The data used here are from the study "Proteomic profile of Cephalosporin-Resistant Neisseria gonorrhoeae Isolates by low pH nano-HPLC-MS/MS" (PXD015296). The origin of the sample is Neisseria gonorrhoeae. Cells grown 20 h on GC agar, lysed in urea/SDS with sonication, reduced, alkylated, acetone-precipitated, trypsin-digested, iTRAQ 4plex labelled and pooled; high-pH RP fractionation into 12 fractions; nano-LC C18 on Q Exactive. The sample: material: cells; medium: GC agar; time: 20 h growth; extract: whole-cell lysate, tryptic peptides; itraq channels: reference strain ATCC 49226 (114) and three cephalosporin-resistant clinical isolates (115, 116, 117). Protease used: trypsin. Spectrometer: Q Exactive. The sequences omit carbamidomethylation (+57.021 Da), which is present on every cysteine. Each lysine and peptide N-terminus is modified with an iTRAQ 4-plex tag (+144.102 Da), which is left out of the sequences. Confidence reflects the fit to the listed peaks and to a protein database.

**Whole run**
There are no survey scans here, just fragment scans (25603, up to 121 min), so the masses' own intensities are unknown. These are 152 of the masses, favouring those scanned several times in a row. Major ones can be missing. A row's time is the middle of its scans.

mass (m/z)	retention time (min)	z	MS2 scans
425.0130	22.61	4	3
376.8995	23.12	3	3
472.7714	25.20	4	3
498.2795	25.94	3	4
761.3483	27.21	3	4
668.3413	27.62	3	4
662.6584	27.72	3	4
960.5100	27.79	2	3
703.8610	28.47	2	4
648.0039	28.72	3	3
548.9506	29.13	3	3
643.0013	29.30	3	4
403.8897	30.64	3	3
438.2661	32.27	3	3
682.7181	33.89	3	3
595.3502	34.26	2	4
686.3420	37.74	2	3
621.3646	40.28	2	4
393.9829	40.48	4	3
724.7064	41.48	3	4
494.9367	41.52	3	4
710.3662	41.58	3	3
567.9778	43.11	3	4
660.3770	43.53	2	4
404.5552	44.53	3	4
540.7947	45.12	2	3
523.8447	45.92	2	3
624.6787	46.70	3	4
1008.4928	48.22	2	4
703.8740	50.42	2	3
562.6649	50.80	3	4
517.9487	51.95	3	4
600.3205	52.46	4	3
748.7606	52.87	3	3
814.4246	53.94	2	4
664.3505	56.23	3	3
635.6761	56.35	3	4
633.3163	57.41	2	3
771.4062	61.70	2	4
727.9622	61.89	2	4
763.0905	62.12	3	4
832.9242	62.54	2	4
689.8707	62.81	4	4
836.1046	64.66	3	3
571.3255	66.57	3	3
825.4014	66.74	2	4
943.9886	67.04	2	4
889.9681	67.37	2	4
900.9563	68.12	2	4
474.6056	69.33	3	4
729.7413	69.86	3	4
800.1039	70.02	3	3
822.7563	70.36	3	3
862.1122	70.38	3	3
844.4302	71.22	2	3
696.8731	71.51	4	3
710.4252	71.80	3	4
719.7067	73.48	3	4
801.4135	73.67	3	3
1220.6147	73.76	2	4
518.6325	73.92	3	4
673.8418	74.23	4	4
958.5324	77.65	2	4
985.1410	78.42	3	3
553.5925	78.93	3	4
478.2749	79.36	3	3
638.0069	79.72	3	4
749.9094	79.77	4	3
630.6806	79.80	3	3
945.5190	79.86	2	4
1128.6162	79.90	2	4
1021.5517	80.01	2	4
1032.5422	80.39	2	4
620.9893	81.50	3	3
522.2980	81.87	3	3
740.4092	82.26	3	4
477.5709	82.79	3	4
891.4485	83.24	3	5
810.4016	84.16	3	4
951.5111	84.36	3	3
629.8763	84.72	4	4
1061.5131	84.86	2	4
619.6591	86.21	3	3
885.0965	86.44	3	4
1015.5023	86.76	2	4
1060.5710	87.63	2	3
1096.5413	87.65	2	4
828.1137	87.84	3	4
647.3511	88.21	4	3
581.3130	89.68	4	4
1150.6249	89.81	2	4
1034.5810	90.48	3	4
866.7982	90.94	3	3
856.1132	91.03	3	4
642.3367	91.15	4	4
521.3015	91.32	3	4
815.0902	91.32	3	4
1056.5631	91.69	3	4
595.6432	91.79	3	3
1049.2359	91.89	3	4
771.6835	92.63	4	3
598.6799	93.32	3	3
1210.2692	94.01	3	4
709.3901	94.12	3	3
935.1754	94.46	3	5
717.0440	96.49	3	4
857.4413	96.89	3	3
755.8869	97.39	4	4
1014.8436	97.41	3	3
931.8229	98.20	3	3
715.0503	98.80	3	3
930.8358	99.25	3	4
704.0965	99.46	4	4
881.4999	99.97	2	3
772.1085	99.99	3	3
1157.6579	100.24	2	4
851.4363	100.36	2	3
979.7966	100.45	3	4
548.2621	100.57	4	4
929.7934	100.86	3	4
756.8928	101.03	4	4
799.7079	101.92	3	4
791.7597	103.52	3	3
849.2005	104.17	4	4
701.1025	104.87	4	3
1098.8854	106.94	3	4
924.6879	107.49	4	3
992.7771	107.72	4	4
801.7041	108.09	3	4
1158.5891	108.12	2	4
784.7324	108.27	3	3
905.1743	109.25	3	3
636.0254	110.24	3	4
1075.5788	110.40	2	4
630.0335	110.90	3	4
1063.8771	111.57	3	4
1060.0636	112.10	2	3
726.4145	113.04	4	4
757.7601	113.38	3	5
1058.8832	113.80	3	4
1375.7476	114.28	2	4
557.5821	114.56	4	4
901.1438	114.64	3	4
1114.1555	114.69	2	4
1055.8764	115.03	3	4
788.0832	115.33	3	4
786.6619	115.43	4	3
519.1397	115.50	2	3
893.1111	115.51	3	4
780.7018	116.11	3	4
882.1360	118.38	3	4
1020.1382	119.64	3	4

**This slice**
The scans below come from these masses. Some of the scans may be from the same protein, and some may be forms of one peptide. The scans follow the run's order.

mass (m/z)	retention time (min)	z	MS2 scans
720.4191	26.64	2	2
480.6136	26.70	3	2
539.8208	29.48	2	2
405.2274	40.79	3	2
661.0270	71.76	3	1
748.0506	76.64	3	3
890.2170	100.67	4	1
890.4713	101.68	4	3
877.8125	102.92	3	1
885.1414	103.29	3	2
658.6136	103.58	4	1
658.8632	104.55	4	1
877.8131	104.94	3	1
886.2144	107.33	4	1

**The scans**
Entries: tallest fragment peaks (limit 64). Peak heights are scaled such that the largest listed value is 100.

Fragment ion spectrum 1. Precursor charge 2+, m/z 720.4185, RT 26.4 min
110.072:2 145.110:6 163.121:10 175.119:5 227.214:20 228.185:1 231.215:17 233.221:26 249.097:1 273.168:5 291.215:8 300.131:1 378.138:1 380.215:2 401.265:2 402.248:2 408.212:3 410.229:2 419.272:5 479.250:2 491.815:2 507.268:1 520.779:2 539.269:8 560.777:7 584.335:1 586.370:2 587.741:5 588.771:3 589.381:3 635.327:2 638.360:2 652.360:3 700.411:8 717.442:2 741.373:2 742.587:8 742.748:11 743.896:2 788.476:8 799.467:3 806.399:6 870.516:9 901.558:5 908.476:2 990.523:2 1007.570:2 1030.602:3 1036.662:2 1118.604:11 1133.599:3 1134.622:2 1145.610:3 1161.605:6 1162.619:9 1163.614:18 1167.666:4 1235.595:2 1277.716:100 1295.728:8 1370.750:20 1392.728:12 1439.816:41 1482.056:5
Top hit: QHEIAQGIQK 90%
Protein: Glycosyltransferase (lsi2, Q50951)
What each peak is: 291.215: y1+ +K; 419.272: y2+ +Q; 589.381: y4+ +GI; 717.442: y5+ +Q; 788.476: y6+ +A; 901.558: y7+ +I; 1030.602: y8+ +E; 1167.666: y9+ +H; 584.335: y9++; 273.168: b1+ +Q; 410.229: b2+ +H; 539.269: b3+ +E; 652.360: b4+ +I; 908.476: b7+ +AQG; 401.265: y2-H2O+; 402.248: y2-NH3+; 700.411: y5-NH3+; 635.327: b4-NH3+; 1439.816: prec+; 110.072: Imm-H; 145.110: intact tag

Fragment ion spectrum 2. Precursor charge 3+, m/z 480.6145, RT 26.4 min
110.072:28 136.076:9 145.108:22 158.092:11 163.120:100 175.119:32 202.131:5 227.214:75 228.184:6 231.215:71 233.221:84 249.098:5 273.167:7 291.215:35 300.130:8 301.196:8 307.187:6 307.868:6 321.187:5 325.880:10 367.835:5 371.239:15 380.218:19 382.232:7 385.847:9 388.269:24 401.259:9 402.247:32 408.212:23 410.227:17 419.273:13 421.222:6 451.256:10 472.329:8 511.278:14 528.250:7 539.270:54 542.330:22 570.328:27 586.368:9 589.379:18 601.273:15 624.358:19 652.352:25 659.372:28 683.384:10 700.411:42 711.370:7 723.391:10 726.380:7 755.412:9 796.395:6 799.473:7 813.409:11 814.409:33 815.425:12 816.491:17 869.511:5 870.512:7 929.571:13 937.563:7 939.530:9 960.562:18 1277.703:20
The same neutral mass as scan 1, in a different charge state and at about the same time. Shared peaks include that scan's b1+, b2+, b3+, b4+, y1+, y2+ and y4+.
Top hit: QHEIAQGIQK 90%
Protein: Glycosyltransferase (lsi2, Q50951)
What each peak is: 291.215: y1+ +K; 419.273: y2+ +Q; 589.379: y4+ +GI; 273.167: b1+ +Q; 410.227: b2+ +H; 539.270: b3+ +E; 652.352: b4+ +I; 723.391: b5+ +A; 511.278: b8++ +QGI; 402.247: y2-NH3+; 700.411: y5-NH3+; 382.232: a2+; 624.358: a4+; 110.072: Imm-H; 145.108: intact tag

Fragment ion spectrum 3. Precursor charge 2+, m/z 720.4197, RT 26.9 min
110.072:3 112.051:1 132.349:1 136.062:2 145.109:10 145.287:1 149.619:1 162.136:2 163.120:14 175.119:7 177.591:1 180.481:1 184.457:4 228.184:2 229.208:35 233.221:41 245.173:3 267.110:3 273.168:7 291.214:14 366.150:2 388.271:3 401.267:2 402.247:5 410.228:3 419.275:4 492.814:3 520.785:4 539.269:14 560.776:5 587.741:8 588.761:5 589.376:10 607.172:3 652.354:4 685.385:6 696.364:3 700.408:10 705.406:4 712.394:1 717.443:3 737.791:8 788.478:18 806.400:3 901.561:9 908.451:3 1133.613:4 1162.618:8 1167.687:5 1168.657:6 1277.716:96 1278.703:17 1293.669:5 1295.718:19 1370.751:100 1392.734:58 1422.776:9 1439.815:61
Same precursor as scan 1. Shared peaks include scan 1's b3+, b4+, y1+, y2+, y4+, y5+, y6+ and y7+.
Top hit: QHEIAQGIQK 90%
Protein: Glycosyltransferase (lsi2, Q50951)
What each peak is: 291.214: y1+ +K; 419.275: y2+ +Q; 589.376: y4+ +GI; 717.443: y5+ +Q; 788.478: y6+ +A; 901.561: y7+ +I; 273.168: b1+ +Q; 410.228: b2+ +H; 539.269: b3+ +E; 652.354: b4+ +I; 402.247: y2-NH3+; 700.408: y5-NH3+; 245.173: a1+; 1439.815: prec+; 110.072: Imm-H; 145.109: intact tag

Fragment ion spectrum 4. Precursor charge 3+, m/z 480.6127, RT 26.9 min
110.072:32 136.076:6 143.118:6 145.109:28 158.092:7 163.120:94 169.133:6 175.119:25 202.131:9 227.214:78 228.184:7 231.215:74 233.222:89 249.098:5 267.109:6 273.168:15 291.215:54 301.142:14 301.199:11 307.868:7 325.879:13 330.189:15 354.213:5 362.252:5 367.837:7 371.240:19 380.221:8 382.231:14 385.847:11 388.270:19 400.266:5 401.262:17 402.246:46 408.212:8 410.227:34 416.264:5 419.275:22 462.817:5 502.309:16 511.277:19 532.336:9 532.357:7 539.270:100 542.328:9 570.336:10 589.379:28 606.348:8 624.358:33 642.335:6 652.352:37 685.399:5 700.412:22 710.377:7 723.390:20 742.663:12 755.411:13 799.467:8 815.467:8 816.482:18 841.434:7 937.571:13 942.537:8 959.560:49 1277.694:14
Same precursor as scan 2. Shared peaks include scan 2's b2+, b3+, b4+, b5+, b8++, y1+, y2+ and y4+.
Top hit: QHEIAQGIQK 99%
Protein: Glycosyltransferase (lsi2, Q50951)
What each peak is: 291.215: y1+ +K; 419.275: y2+ +Q; 532.357: y3+ +I; 589.379: y4+ +G; 273.168: b1+ +Q; 410.227: b2+ +H; 539.270: b3+ +E; 652.352: b4+ +I; 723.390: b5+ +A; 511.277: b8++ +QGI; 401.262: y2-H2O+; 402.246: y2-NH3+; 700.412: y5-NH3+; 382.231: a2+; 624.358: a4+; 110.072: Imm-H; 145.109: intact tag

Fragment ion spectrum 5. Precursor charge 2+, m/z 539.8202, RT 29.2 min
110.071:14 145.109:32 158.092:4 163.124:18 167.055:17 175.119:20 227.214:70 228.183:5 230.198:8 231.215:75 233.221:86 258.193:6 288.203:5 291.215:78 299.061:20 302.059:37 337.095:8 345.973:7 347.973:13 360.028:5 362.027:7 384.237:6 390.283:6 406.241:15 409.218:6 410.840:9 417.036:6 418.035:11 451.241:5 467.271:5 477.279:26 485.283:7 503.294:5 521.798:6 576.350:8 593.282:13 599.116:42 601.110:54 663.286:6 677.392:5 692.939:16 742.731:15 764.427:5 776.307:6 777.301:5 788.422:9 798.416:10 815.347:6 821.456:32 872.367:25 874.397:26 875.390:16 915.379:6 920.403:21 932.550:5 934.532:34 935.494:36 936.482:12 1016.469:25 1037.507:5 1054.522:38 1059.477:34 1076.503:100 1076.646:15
Top hit: LGSTVADK 99%
Protein: site-specific DNA-methyltransferase (adenine-specific) (WHOF_00362, A0AB74E9K1)
What each peak is: 291.215: y1+ +K; 406.241: y2+ +D; 477.279: y3+ +A; 576.350: y4+ +V; 677.392: y5+ +T; 764.427: y6+ +S; 821.456: y7+ +G; 258.193: b1+ +L; 503.294: b4+ +GST; 788.422: b7+ +VAD; 384.237: b3-H2O+; 485.283: b4-H2O+; 230.198: a1+; 145.109: intact tag

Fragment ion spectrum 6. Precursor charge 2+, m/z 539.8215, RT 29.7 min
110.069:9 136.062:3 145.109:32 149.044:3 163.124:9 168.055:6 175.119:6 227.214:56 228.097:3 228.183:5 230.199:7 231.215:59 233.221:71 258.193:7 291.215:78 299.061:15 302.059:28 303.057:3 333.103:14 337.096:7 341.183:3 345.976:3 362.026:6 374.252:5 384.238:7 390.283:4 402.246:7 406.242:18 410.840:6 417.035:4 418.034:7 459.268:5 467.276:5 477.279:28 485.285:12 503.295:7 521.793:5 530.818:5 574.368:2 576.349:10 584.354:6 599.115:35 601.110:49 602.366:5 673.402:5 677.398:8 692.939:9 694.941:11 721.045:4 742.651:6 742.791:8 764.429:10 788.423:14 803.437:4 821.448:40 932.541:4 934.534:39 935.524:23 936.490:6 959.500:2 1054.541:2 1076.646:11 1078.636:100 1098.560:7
The same precursor as scan 5. Shared peaks include that scan's b7+, y1+, y2+, y3+, y4+, y5+, y6+ and y7+.
Top hit: LGSTVADK 99%
Protein: site-specific DNA-methyltransferase (adenine-specific) (WHOF_00362, A0AB74E9K1)
What each peak is: 291.215: y1+ +K; 406.242: y2+ +D; 477.279: y3+ +A; 576.349: y4+ +V; 677.398: y5+ +T; 764.429: y6+ +S; 821.448: y7+ +G; 258.193: b1+ +L; 402.246: b3+ +GS; 503.295: b4+ +T; 602.366: b5+ +V; 673.402: b6+ +A; 788.423: b7+ +D; 459.268: y3-H2O+; 803.437: y7-H2O+; 384.238: b3-H2O+; 485.285: b4-H2O+; 584.354: b5-H2O+; 230.199: a1+; 374.252: a3+; 574.368: a5+; 530.818: prec-H2O++; 1078.636: prec+; 145.109: intact tag

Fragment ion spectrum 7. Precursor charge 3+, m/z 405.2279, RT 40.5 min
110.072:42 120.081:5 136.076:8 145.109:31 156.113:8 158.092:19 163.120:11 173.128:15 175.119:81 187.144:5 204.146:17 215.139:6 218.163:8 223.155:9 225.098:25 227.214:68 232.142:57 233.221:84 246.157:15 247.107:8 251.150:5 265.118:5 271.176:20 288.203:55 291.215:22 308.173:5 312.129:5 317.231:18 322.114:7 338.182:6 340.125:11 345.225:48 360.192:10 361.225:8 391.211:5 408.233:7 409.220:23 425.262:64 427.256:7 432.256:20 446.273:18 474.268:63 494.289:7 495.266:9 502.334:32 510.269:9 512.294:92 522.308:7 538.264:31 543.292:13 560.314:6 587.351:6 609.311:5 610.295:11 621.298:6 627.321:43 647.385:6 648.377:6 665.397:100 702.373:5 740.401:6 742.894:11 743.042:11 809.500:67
Top hit: SIELN[Deamidated]SHIR 99%
Protein: Uncharacterized protein (E8M63_09235, A0A1D3IJW3)
What each peak is: 175.119: y1+ +R; 288.203: y2+ +I; 425.262: y3+ +H; 512.294: y4+ +S; 627.321: y5+ +N[Deamidated]; 740.401: y6+ +L; 232.142: b1+ +S; 345.225: b2+ +I; 474.268: b3+ +E; 587.351: b4+ +L; 702.373: b5+ +N[Deamidated]; 158.092: y1-NH3+; 271.176: y2-NH3+; 408.233: y3-NH3+; 495.266: y4-NH3+; 609.311: y5-H2O+; 610.295: y5-NH3+; 204.146: a1+; 317.231: a2+; 446.273: a3+; 223.155: HI-CO internal; 225.098: SH internal; 251.150: HI internal; 322.114: N[Deamidated]SH-H2O internal; 338.182: SHI internal; 340.125: N[Deamidated]SH internal; 110.072: Imm-H; 145.109: intact tag

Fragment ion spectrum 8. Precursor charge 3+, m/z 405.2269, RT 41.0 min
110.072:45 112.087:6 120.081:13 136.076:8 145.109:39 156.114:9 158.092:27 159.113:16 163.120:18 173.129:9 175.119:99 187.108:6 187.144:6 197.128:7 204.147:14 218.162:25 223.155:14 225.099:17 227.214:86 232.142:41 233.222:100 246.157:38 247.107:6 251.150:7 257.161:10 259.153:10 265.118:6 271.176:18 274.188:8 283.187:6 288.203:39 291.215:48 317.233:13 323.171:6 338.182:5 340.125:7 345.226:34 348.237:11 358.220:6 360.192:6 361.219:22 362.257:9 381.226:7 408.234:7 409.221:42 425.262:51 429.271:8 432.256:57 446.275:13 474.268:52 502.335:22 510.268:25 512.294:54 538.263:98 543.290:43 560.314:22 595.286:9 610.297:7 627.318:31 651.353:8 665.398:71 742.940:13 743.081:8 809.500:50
Same precursor as scan 7. Recurring here: that scan's b1+, b2+, b3+, y1+, y2+, y3+, y4+ and y5+.
Top hit: SIELN[Deamidated]SHIR 99%
Protein: Uncharacterized protein (E8M63_09235, A0A1D3IJW3)
What each peak is: 175.119: y1+ +R; 288.203: y2+ +I; 425.262: y3+ +H; 512.294: y4+ +S; 627.318: y5+ +N[Deamidated]; 232.142: b1+ +S; 345.226: b2+ +I; 474.268: b3+ +E; 158.092: y1-NH3+; 271.176: y2-NH3+; 408.234: y3-NH3+; 610.297: y5-NH3+; 204.147: a1+; 317.233: a2+; 446.275: a3+; 338.182: SHI internal; 340.125: N[Deamidated]SH internal; 110.072: Imm-H; 112.087: Imm-R-NH3; 145.109: intact tag

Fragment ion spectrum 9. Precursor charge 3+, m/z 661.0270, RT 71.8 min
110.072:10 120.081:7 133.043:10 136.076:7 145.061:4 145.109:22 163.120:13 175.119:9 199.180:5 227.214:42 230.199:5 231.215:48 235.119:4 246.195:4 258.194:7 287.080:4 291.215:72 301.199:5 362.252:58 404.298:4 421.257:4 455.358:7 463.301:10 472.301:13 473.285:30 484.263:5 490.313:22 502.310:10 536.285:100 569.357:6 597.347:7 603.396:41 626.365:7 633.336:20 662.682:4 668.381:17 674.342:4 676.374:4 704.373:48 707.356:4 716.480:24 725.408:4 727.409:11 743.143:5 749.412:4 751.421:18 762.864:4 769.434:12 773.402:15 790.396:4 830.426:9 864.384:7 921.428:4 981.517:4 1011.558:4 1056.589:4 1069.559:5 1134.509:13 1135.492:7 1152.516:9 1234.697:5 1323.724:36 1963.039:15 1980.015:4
Top hit: IYDPACGSGSLLLQAK 99%
Protein: site-specific DNA-methyltransferase (adenine-specific) (WHOF_00362, A0AB74E9K1)
What each peak is: 291.215: y1+ +K; 362.252: y2+ +A; 490.313: y3+ +Q; 603.396: y4+ +L; 716.480: y5+ +L; 258.194: b1+ +I; 421.257: b2+ +Y; 536.285: b3+ +D; 633.336: b4+ +P; 704.373: b5+ +A; 921.428: b7+ +CG; 1152.516: b10+ +SGS; 472.301: y3-H2O+; 473.285: y3-NH3+; 1134.509: b10-H2O+; 230.199: a1+; 145.061: GS internal; 133.043: Imm-C(cam); 136.076: Imm-Y; 145.109: intact tag

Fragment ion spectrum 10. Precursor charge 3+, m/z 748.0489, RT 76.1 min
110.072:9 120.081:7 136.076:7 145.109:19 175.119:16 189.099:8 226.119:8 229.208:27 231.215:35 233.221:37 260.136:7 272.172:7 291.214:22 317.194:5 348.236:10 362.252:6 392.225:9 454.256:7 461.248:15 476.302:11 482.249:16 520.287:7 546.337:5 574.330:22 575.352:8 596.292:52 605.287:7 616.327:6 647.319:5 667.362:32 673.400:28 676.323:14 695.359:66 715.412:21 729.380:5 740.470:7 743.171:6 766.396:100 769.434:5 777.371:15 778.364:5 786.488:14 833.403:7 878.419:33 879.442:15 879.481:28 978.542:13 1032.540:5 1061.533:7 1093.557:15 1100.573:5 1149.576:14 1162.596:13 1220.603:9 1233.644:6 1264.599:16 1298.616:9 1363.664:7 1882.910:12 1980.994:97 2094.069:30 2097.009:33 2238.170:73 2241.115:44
Top hit: EAHNVALVDSAITTAEETAR 90%
Protein: Glutamate racemase (murI, Q5F6P9)
What each peak is: 175.119: y1+ +R; 605.287: y5+; 676.323: y6+ +A; 777.371: y7+ +T; 878.419: y8+ +T; 1149.576: y11+ +SAI; 1264.599: y12+ +D; 1363.664: y13+ +V; 482.249: b3+ +EAH; 596.292: b4+ +N; 695.359: b5+ +V; 766.396: b6+ +A; 879.481: b7+ +L; 978.542: b8+ +V; 1093.557: b9+ +D; 1162.596: b10-H2O+; 1233.644: b11-H2O+; 317.194: a2+; 454.256: a3+; 667.362: a5+; 110.072: Imm-H; 145.109: intact tag

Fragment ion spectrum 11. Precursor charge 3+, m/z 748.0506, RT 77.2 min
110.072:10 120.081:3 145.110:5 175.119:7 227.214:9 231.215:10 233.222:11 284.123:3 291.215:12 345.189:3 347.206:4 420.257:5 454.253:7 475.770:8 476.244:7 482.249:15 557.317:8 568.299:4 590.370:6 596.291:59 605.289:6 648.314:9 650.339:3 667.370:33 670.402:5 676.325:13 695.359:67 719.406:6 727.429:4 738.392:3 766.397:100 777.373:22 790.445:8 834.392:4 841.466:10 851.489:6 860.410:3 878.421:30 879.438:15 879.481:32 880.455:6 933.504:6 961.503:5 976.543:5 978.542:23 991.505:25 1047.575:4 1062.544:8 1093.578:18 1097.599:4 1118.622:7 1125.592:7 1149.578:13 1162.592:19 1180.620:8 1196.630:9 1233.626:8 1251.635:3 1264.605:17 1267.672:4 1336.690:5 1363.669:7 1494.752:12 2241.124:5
The same precursor as scan 10. The peaks in common include scan 10's y1+, y5+, y6+, y7+, y8+, y11+, y12+ and y13+.
Top hit: EAHNVALVDSAITTAEETAR 99%
Protein: Glutamate racemase (murI, Q5F6P9)
What each peak is: 175.119: y1+ +R; 347.206: y3+ +TA; 476.244: y4+ +E; 605.289: y5+ +E; 676.325: y6+ +A; 777.373: y7+ +T; 878.421: y8+ +T; 991.505: y9+ +I; 1062.544: y10+ +A; 1149.578: y11+ +S; 1264.605: y12+ +D; 1363.669: y13+ +V; 345.189: b2+ +EA; 482.249: b3+ +H; 596.291: b4+ +N; 695.359: b5+ +V; 766.397: b6+ +A; 879.481: b7+ +L; 978.542: b8+ +V; 1093.578: b9+ +D; 1251.635: b11+ +SA; 860.410: y8-H2O+; 1162.592: b10-H2O+; 1233.626: b11-H2O+; 454.253: a3+; 568.299: a4+; 851.489: a7+; 110.072: Imm-H; 145.110: intact tag
Likely also present: ALNNLGNHFAASVAEGLEK [z=3] - 291.215: y1+; 420.257: y2+; 557.317: b4+; 670.402: b5+; 719.406: y5+; 790.445: y6+; 841.466: b7+; 976.543: y8+; 1047.575: y9+; 1118.622: y10+; 1125.592: b9+; 1196.630: b10+; 1267.672: b11+

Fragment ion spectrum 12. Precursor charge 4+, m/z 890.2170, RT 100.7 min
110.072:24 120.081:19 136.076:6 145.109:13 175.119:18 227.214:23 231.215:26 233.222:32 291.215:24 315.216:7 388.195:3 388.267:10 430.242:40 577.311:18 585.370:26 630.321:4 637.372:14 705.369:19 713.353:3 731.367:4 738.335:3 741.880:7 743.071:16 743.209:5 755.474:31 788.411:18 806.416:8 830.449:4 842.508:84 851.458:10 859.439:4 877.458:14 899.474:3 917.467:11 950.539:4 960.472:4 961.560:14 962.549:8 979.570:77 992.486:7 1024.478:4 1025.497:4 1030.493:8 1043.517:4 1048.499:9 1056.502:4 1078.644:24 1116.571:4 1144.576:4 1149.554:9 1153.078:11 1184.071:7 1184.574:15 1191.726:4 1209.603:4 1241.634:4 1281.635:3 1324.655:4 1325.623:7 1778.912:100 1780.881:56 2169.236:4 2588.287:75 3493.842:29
Top hit: GLDFQTAM[Oxidation]QEEEGNKEIAAIVHSGLPTLVR 99%
Protein: Uncharacterized protein (E8M63_09235, A0A1D3IJW3)
What each peak is: 175.119: y1+ +R; 585.370: y5+; 755.474: y7+ +GL; 842.508: y8+ +S; 979.570: y9+ +H; 1078.644: y10+ +V; 1191.726: y11+ +I; 315.216: b2+ +GL; 430.242: b3+ +D; 577.311: b4+ +F; 705.369: b5+ +Q; 806.416: b6+ +T; 877.458: b7+ +A; 1024.478: b8+ +M[Oxidation]; 1056.502: b16++; 1184.071: b19++ +IAA; 961.560: y9-H2O+; 962.549: y9-NH3+; 788.411: b6-H2O+; 859.439: b7-H2O+; 1281.635: b21-NH3++; 110.072: Imm-H; 120.081: Imm-F; 145.109: intact tag; 1184.574: b19++ isotope

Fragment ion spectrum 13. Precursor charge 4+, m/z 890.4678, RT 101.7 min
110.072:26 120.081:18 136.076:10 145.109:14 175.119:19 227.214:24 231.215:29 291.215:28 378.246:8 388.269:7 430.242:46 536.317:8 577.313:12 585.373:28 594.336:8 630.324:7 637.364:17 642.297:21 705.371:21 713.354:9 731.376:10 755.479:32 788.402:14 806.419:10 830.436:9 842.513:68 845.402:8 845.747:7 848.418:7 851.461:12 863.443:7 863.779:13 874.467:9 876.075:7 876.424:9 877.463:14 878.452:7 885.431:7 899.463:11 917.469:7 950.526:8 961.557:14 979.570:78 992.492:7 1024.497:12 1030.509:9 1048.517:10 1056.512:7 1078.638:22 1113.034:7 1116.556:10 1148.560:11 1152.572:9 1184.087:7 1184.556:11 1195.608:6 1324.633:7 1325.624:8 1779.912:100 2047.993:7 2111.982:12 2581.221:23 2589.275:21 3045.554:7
Top hit: GLDFQTAM[Oxidation]QEEEGNKEIAAIVHSGLPTLVR at M+1 99%
Protein: Uncharacterized protein (E8M63_09235, A0A1D3IJW3)
What each peak is: 175.119: y1+ +R; 585.373: y5+; 755.479: y7+ +GL; 378.246: y7++; 842.513: y8+ +S; 979.570: y9+ +H; 1078.638: y10+ +V; 430.242: b3+ +GLD; 577.313: b4+ +F; 705.371: b5+ +Q; 806.419: b6+ +T; 877.463: b7+ +A; 1024.497: b8+ +M[Oxidation]; 2111.982: b16+; 1113.034: b17++ +I; 1148.560: b18++ +A; 1184.087: b19++ +A; 961.557: y9-H2O+; 788.402: b6-H2O+; 2047.993: b16-CH4SO+; 110.072: Imm-H; 120.081: Imm-F; 145.109: intact tag

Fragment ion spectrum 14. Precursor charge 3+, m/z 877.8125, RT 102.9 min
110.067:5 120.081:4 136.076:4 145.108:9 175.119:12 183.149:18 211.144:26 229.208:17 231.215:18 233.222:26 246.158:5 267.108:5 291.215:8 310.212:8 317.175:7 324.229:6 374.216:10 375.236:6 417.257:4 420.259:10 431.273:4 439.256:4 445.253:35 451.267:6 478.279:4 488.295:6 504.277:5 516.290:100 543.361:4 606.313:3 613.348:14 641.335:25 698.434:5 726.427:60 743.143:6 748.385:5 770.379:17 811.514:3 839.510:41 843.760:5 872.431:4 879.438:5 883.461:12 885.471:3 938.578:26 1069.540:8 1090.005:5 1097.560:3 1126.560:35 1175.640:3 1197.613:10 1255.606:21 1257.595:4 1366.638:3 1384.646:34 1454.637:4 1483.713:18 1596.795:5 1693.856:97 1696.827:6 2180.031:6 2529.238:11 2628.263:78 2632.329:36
Top hit: TQAAPLLVPLVEEGWLEHEVTR 99%
Protein: Glutamate racemase (murI, Q5F6P9)
What each peak is: 175.119: y1+ +R; 375.236: y3+ +VT; 504.277: y4+ +E; 641.335: y5+ +H; 770.379: y6+ +E; 883.461: y7+ +L; 1069.540: y8+ +W; 1126.560: y9+ +G; 1255.606: y10+ +E; 1384.646: y11+ +E; 1483.713: y12+ +V; 1596.795: y13+ +L; 1693.856: y14+ +P; 246.158: b1+ +T; 374.216: b2+ +Q; 445.253: b3+ +A; 516.290: b4+ +A; 613.348: b5+ +P; 726.427: b6+ +L; 839.510: b7+ +L; 938.578: b8+ +V; 1366.638: y11-H2O+; 417.257: a3+; 488.295: a4+; 698.434: a6+; 811.514: a7+; 183.149: PL-CO internal; 211.144: PL internal; 267.108: EH internal; 310.212: LVP internal; 324.229: PLL internal; 439.256: PLVE internal; 145.108: intact tag

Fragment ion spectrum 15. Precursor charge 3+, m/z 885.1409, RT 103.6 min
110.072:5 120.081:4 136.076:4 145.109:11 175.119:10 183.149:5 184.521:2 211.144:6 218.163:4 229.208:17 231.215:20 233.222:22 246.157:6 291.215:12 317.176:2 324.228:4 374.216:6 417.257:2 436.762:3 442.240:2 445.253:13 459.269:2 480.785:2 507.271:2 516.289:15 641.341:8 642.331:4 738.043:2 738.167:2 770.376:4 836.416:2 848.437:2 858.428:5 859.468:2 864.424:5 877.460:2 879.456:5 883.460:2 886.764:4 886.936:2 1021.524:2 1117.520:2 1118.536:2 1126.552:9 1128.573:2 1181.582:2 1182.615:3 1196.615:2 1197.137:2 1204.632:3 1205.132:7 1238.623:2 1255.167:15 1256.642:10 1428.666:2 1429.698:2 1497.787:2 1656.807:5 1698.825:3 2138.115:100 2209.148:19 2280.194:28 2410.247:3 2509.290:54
Top hit: TQAAPLLVPLVEEGWLEHEVTR and a sodium ion in place of a proton (+21.982 Da), position not fixed by the fragments 40%
Protein: Glutamate racemase (murI, Q5F6P9), if the peptide is right
What each peak is: 175.119: y1+ +R; 641.341: y5+; 770.376: y6+ +E; 883.460: y7+ +L; 442.240: y7++; 1126.552: y9+ +GW; 858.428: y14++; 2138.115: y18+; 2209.148: y19+ +A; 2280.194: y20+ +A; 1204.632: y21++ +Q; 246.157: b1+ +T; 374.216: b2+ +Q; 445.253: b3+ +A; 516.289: b4+ +A; 1698.825: y14-NH3+; 218.163: a1+; 417.257: a3+; 879.456: prec-NH3+++; 183.149: PL-CO internal; 211.144: PL internal; 324.228: PLL internal; 110.072: Imm-H; 145.109: intact tag; 1205.132: y21++ isotope

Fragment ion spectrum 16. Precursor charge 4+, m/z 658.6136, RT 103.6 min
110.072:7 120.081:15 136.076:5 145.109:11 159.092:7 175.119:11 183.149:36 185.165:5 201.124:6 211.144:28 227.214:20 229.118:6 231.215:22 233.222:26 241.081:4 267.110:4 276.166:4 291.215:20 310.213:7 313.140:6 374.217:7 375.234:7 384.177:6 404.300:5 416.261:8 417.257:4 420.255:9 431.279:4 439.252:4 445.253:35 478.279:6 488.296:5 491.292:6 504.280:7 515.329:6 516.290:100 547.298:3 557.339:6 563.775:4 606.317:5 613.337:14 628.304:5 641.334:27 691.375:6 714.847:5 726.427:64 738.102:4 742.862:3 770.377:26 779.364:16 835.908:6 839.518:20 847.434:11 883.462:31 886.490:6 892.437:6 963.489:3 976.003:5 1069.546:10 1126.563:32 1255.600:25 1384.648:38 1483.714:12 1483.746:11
The same neutral mass as scan 14, at another charge. Recurring here: scan 14's y5+, y6+, y7+, y8+, y9+, y10+, y11+ and y12+.
Top hit: TQAAPLLVPLVEEGWLEHEVTR 99%
Protein: Glutamate racemase (murI, Q5F6P9)
What each peak is: 175.119: y1+ +R; 276.166: y2+ +T; 375.234: y3+ +V; 504.280: y4+ +E; 641.334: y5+ +H; 770.377: y6+ +E; 883.462: y7+ +L; 1069.546: y8+ +W; 1126.563: y9+ +G; 1255.600: y10+ +E; 628.304: y10++; 1384.648: y11+ +E; 1483.714: y12+ +V; 847.434: y14++ +PL; 374.217: b2+ +TQ; 445.253: b3+ +A; 516.290: b4+ +A; 613.337: b5+ +P; 726.427: b6+ +L; 839.518: b7+ +L; 417.257: a3+; 488.296: a4+; 183.149: PL-CO internal; 201.124: VT internal; 211.144: PL internal; 229.118: VE internal; 267.110: EH internal; 310.213: LVP internal; 439.252: PLVE internal; 110.072: Imm-H; 159.092: Imm-W; 145.109: intact tag

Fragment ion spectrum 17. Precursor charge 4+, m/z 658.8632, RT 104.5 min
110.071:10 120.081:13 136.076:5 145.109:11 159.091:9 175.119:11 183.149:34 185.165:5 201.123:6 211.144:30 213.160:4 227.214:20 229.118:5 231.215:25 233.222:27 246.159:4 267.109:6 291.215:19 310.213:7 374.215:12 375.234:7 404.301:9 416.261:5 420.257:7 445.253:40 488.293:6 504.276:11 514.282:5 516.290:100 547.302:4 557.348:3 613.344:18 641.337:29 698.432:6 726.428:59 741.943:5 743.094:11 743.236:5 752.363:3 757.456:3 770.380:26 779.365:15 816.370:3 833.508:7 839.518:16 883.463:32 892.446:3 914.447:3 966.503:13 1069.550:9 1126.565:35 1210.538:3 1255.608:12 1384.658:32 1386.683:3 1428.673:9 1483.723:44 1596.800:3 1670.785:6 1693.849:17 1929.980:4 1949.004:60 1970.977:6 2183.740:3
Top hit: TQAAPLLVPLVEEGWLEHEVTR at M+1 99%
Protein: Glutamate racemase (murI, Q5F6P9)
What each peak is: 175.119: y1+ +R; 375.234: y3+ +VT; 504.276: y4+ +E; 641.337: y5+ +H; 770.380: y6+ +E; 883.463: y7+ +L; 1069.550: y8+ +W; 1126.565: y9+ +G; 1255.608: y10+ +E; 1384.658: y11+ +E; 1483.723: y12+ +V; 1596.800: y13+ +L; 1693.849: y14+ +P; 246.159: b1+ +T; 374.215: b2+ +Q; 445.253: b3+ +A; 516.290: b4+ +A; 613.344: b5+ +P; 726.428: b6+ +L; 839.518: b7+ +L; 752.363: y6-H2O+; 488.293: a4+; 698.432: a6+; 183.149: PL-CO internal; 185.165: LV-CO internal; 201.123: VT internal; 211.144: PL internal; 213.160: LV internal; 229.118: VE internal; 267.109: EH internal; 310.213: LVP internal; 110.071: Imm-H; 159.091: Imm-W; 145.109: intact tag

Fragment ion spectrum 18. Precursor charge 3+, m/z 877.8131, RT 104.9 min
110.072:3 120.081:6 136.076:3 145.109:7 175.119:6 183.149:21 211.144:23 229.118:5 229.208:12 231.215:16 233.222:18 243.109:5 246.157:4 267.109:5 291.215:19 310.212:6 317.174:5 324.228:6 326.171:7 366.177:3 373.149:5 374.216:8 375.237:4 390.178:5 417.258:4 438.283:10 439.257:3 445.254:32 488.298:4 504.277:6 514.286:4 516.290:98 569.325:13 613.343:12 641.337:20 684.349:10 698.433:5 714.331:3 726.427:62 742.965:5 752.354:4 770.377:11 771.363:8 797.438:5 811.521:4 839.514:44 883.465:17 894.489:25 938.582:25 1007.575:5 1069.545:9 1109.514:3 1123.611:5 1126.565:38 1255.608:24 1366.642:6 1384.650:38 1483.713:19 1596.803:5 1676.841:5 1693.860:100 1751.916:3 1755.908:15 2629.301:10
The same precursor as scan 14, but 2 min later. Shared peaks include that scan's y7+, y8+, y9+, y10+, y11+, y12+, y13+ and y14+.
Top hit: TQAAPLLVPLVEEGWLEHEVTR 99%
Protein: Glutamate racemase (murI, Q5F6P9)
What each peak is: 175.119: y1+ +R; 375.237: y3+ +VT; 504.277: y4+ +E; 641.337: y5+ +H; 770.377: y6+ +E; 883.465: y7+ +L; 1069.545: y8+ +W; 1126.565: y9+ +G; 1255.608: y10+ +E; 1384.650: y11+ +E; 1483.713: y12+ +V; 1596.803: y13+ +L; 1693.860: y14+ +P; 246.157: b1+ +T; 374.216: b2+ +Q; 445.254: b3+ +A; 516.290: b4+ +A; 613.343: b5+ +P; 726.427: b6+ +L; 839.514: b7+ +L; 938.582: b8+ +V; 1366.642: y11-H2O+; 1676.841: y14-NH3+; 417.258: a3+; 488.298: a4+; 698.433: a6+; 811.521: a7+; 183.149: PL-CO internal; 211.144: PL internal; 229.118: VE internal; 267.109: EH internal; 310.212: LVP internal; 324.228: PLL internal; 366.177: HEV internal; 373.149: EGW internal; 439.257: PLVE internal; 110.072: Imm-H; 145.109: intact tag

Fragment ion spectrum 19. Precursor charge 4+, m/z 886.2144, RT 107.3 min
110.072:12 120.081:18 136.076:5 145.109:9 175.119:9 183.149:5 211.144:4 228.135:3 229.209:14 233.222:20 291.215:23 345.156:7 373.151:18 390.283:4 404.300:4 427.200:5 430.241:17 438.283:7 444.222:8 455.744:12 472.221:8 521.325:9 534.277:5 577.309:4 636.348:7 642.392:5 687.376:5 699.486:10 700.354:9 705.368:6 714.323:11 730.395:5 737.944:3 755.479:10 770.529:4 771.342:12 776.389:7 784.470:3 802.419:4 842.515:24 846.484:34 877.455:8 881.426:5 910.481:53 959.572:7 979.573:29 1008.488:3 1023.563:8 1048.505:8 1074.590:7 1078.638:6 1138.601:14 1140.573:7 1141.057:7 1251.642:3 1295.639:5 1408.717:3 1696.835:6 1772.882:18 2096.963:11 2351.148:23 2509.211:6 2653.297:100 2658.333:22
Compared with scan 12, the neutral mass is about 16.01 Da lighter. Recurring here: scan 12's b4+, b5+, b7+, y1+, y7+, y8+, y9+ and y10+. Moved by the same mass, divided by the ion's charge: that scan's b8+ to 1008.488, b16++ to 1048.505.
Top hit: GLDFQTAMQEEEGNKEIAAIVHSGLPTLVR 90%
Protein: Uncharacterized protein (E8M63_09235, A0A1D3IJW3)
What each peak is: 175.119: y1+ +R; 755.479: y7+; 842.515: y8+ +S; 979.573: y9+ +H; 1078.638: y10+ +V; 430.241: b3+ +GLD; 577.309: b4+ +F; 705.368: b5+ +Q; 877.455: b7+ +TA; 1008.488: b8+ +M; 1048.505: b16++; 1140.573: b18++ +IA; 2351.148: b19+ +A; 110.072: Imm-H; 120.081: Imm-F; 145.109: intact tag

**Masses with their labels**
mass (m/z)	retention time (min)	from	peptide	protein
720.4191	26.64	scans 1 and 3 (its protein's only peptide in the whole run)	QHEIAQGIQK	lsi2 (rests on one peptide)
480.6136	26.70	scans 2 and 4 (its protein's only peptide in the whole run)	QHEIAQGIQK	lsi2 (rests on one peptide)
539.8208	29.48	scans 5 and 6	LGSTVADK	site-specific DNA-methyltransferase (adenine-specific) (A0AB74E9K1)
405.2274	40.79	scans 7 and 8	SIELN[Deamidated]SHIR	Uncharacterized protein (A0A1D3IJW3)
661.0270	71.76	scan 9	IYDPACGSGSLLLQAK	site-specific DNA-methyltransferase (adenine-specific) (A0AB74E9K1)
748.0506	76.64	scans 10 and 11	EAHNVALVDSAITTAEETAR	murI
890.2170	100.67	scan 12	GLDFQTAM[Oxidation]QEEEGNKEIAAIVHSGLPTLVR	Uncharacterized protein (A0A1D3IJW3)
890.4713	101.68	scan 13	GLDFQTAM[Oxidation]QEEEGNKEIAAIVHSGLPTLVR at M+1	Uncharacterized protein (A0A1D3IJW3)
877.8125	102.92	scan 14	TQAAPLLVPLVEEGWLEHEVTR	murI
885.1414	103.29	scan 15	TQAAPLLVPLVEEGWLEHEVTR, carrying a sodium ion in place of a proton (+21.982 Da) at an undetermined site (only a guess)	murI, if the peptide is right
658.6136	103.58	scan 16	TQAAPLLVPLVEEGWLEHEVTR	murI
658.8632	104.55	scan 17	TQAAPLLVPLVEEGWLEHEVTR at M+1	murI
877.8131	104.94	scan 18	TQAAPLLVPLVEEGWLEHEVTR	murI
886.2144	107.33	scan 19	GLDFQTAMQEEEGNKEIAAIVHSGLPTLVR	Uncharacterized protein (A0A1D3IJW3)

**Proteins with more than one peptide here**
- Scans 5, 6 and 9: 2 peptides of site-specific DNA-methyltransferase (adenine-specific) (WHOF_00362, A0AB74E9K1). These scans cover residues 142-149 and 222-237 of its 514 residues.
- Scans 7, 8, 12, 13 and 19: 2 peptides of Uncharacterized protein (E8M63_09235, A0A1D3IJW3). These scans cover residues 4-12 and 23-52 of its 81 residues.
- Scans 10, 11, 14, 16, 17 and 18: 2 peptides of Glutamate racemase (murI, Q5F6P9). These scans cover residues 146-167 and 202-221 of its 270 residues. Scan 15 may belong here too.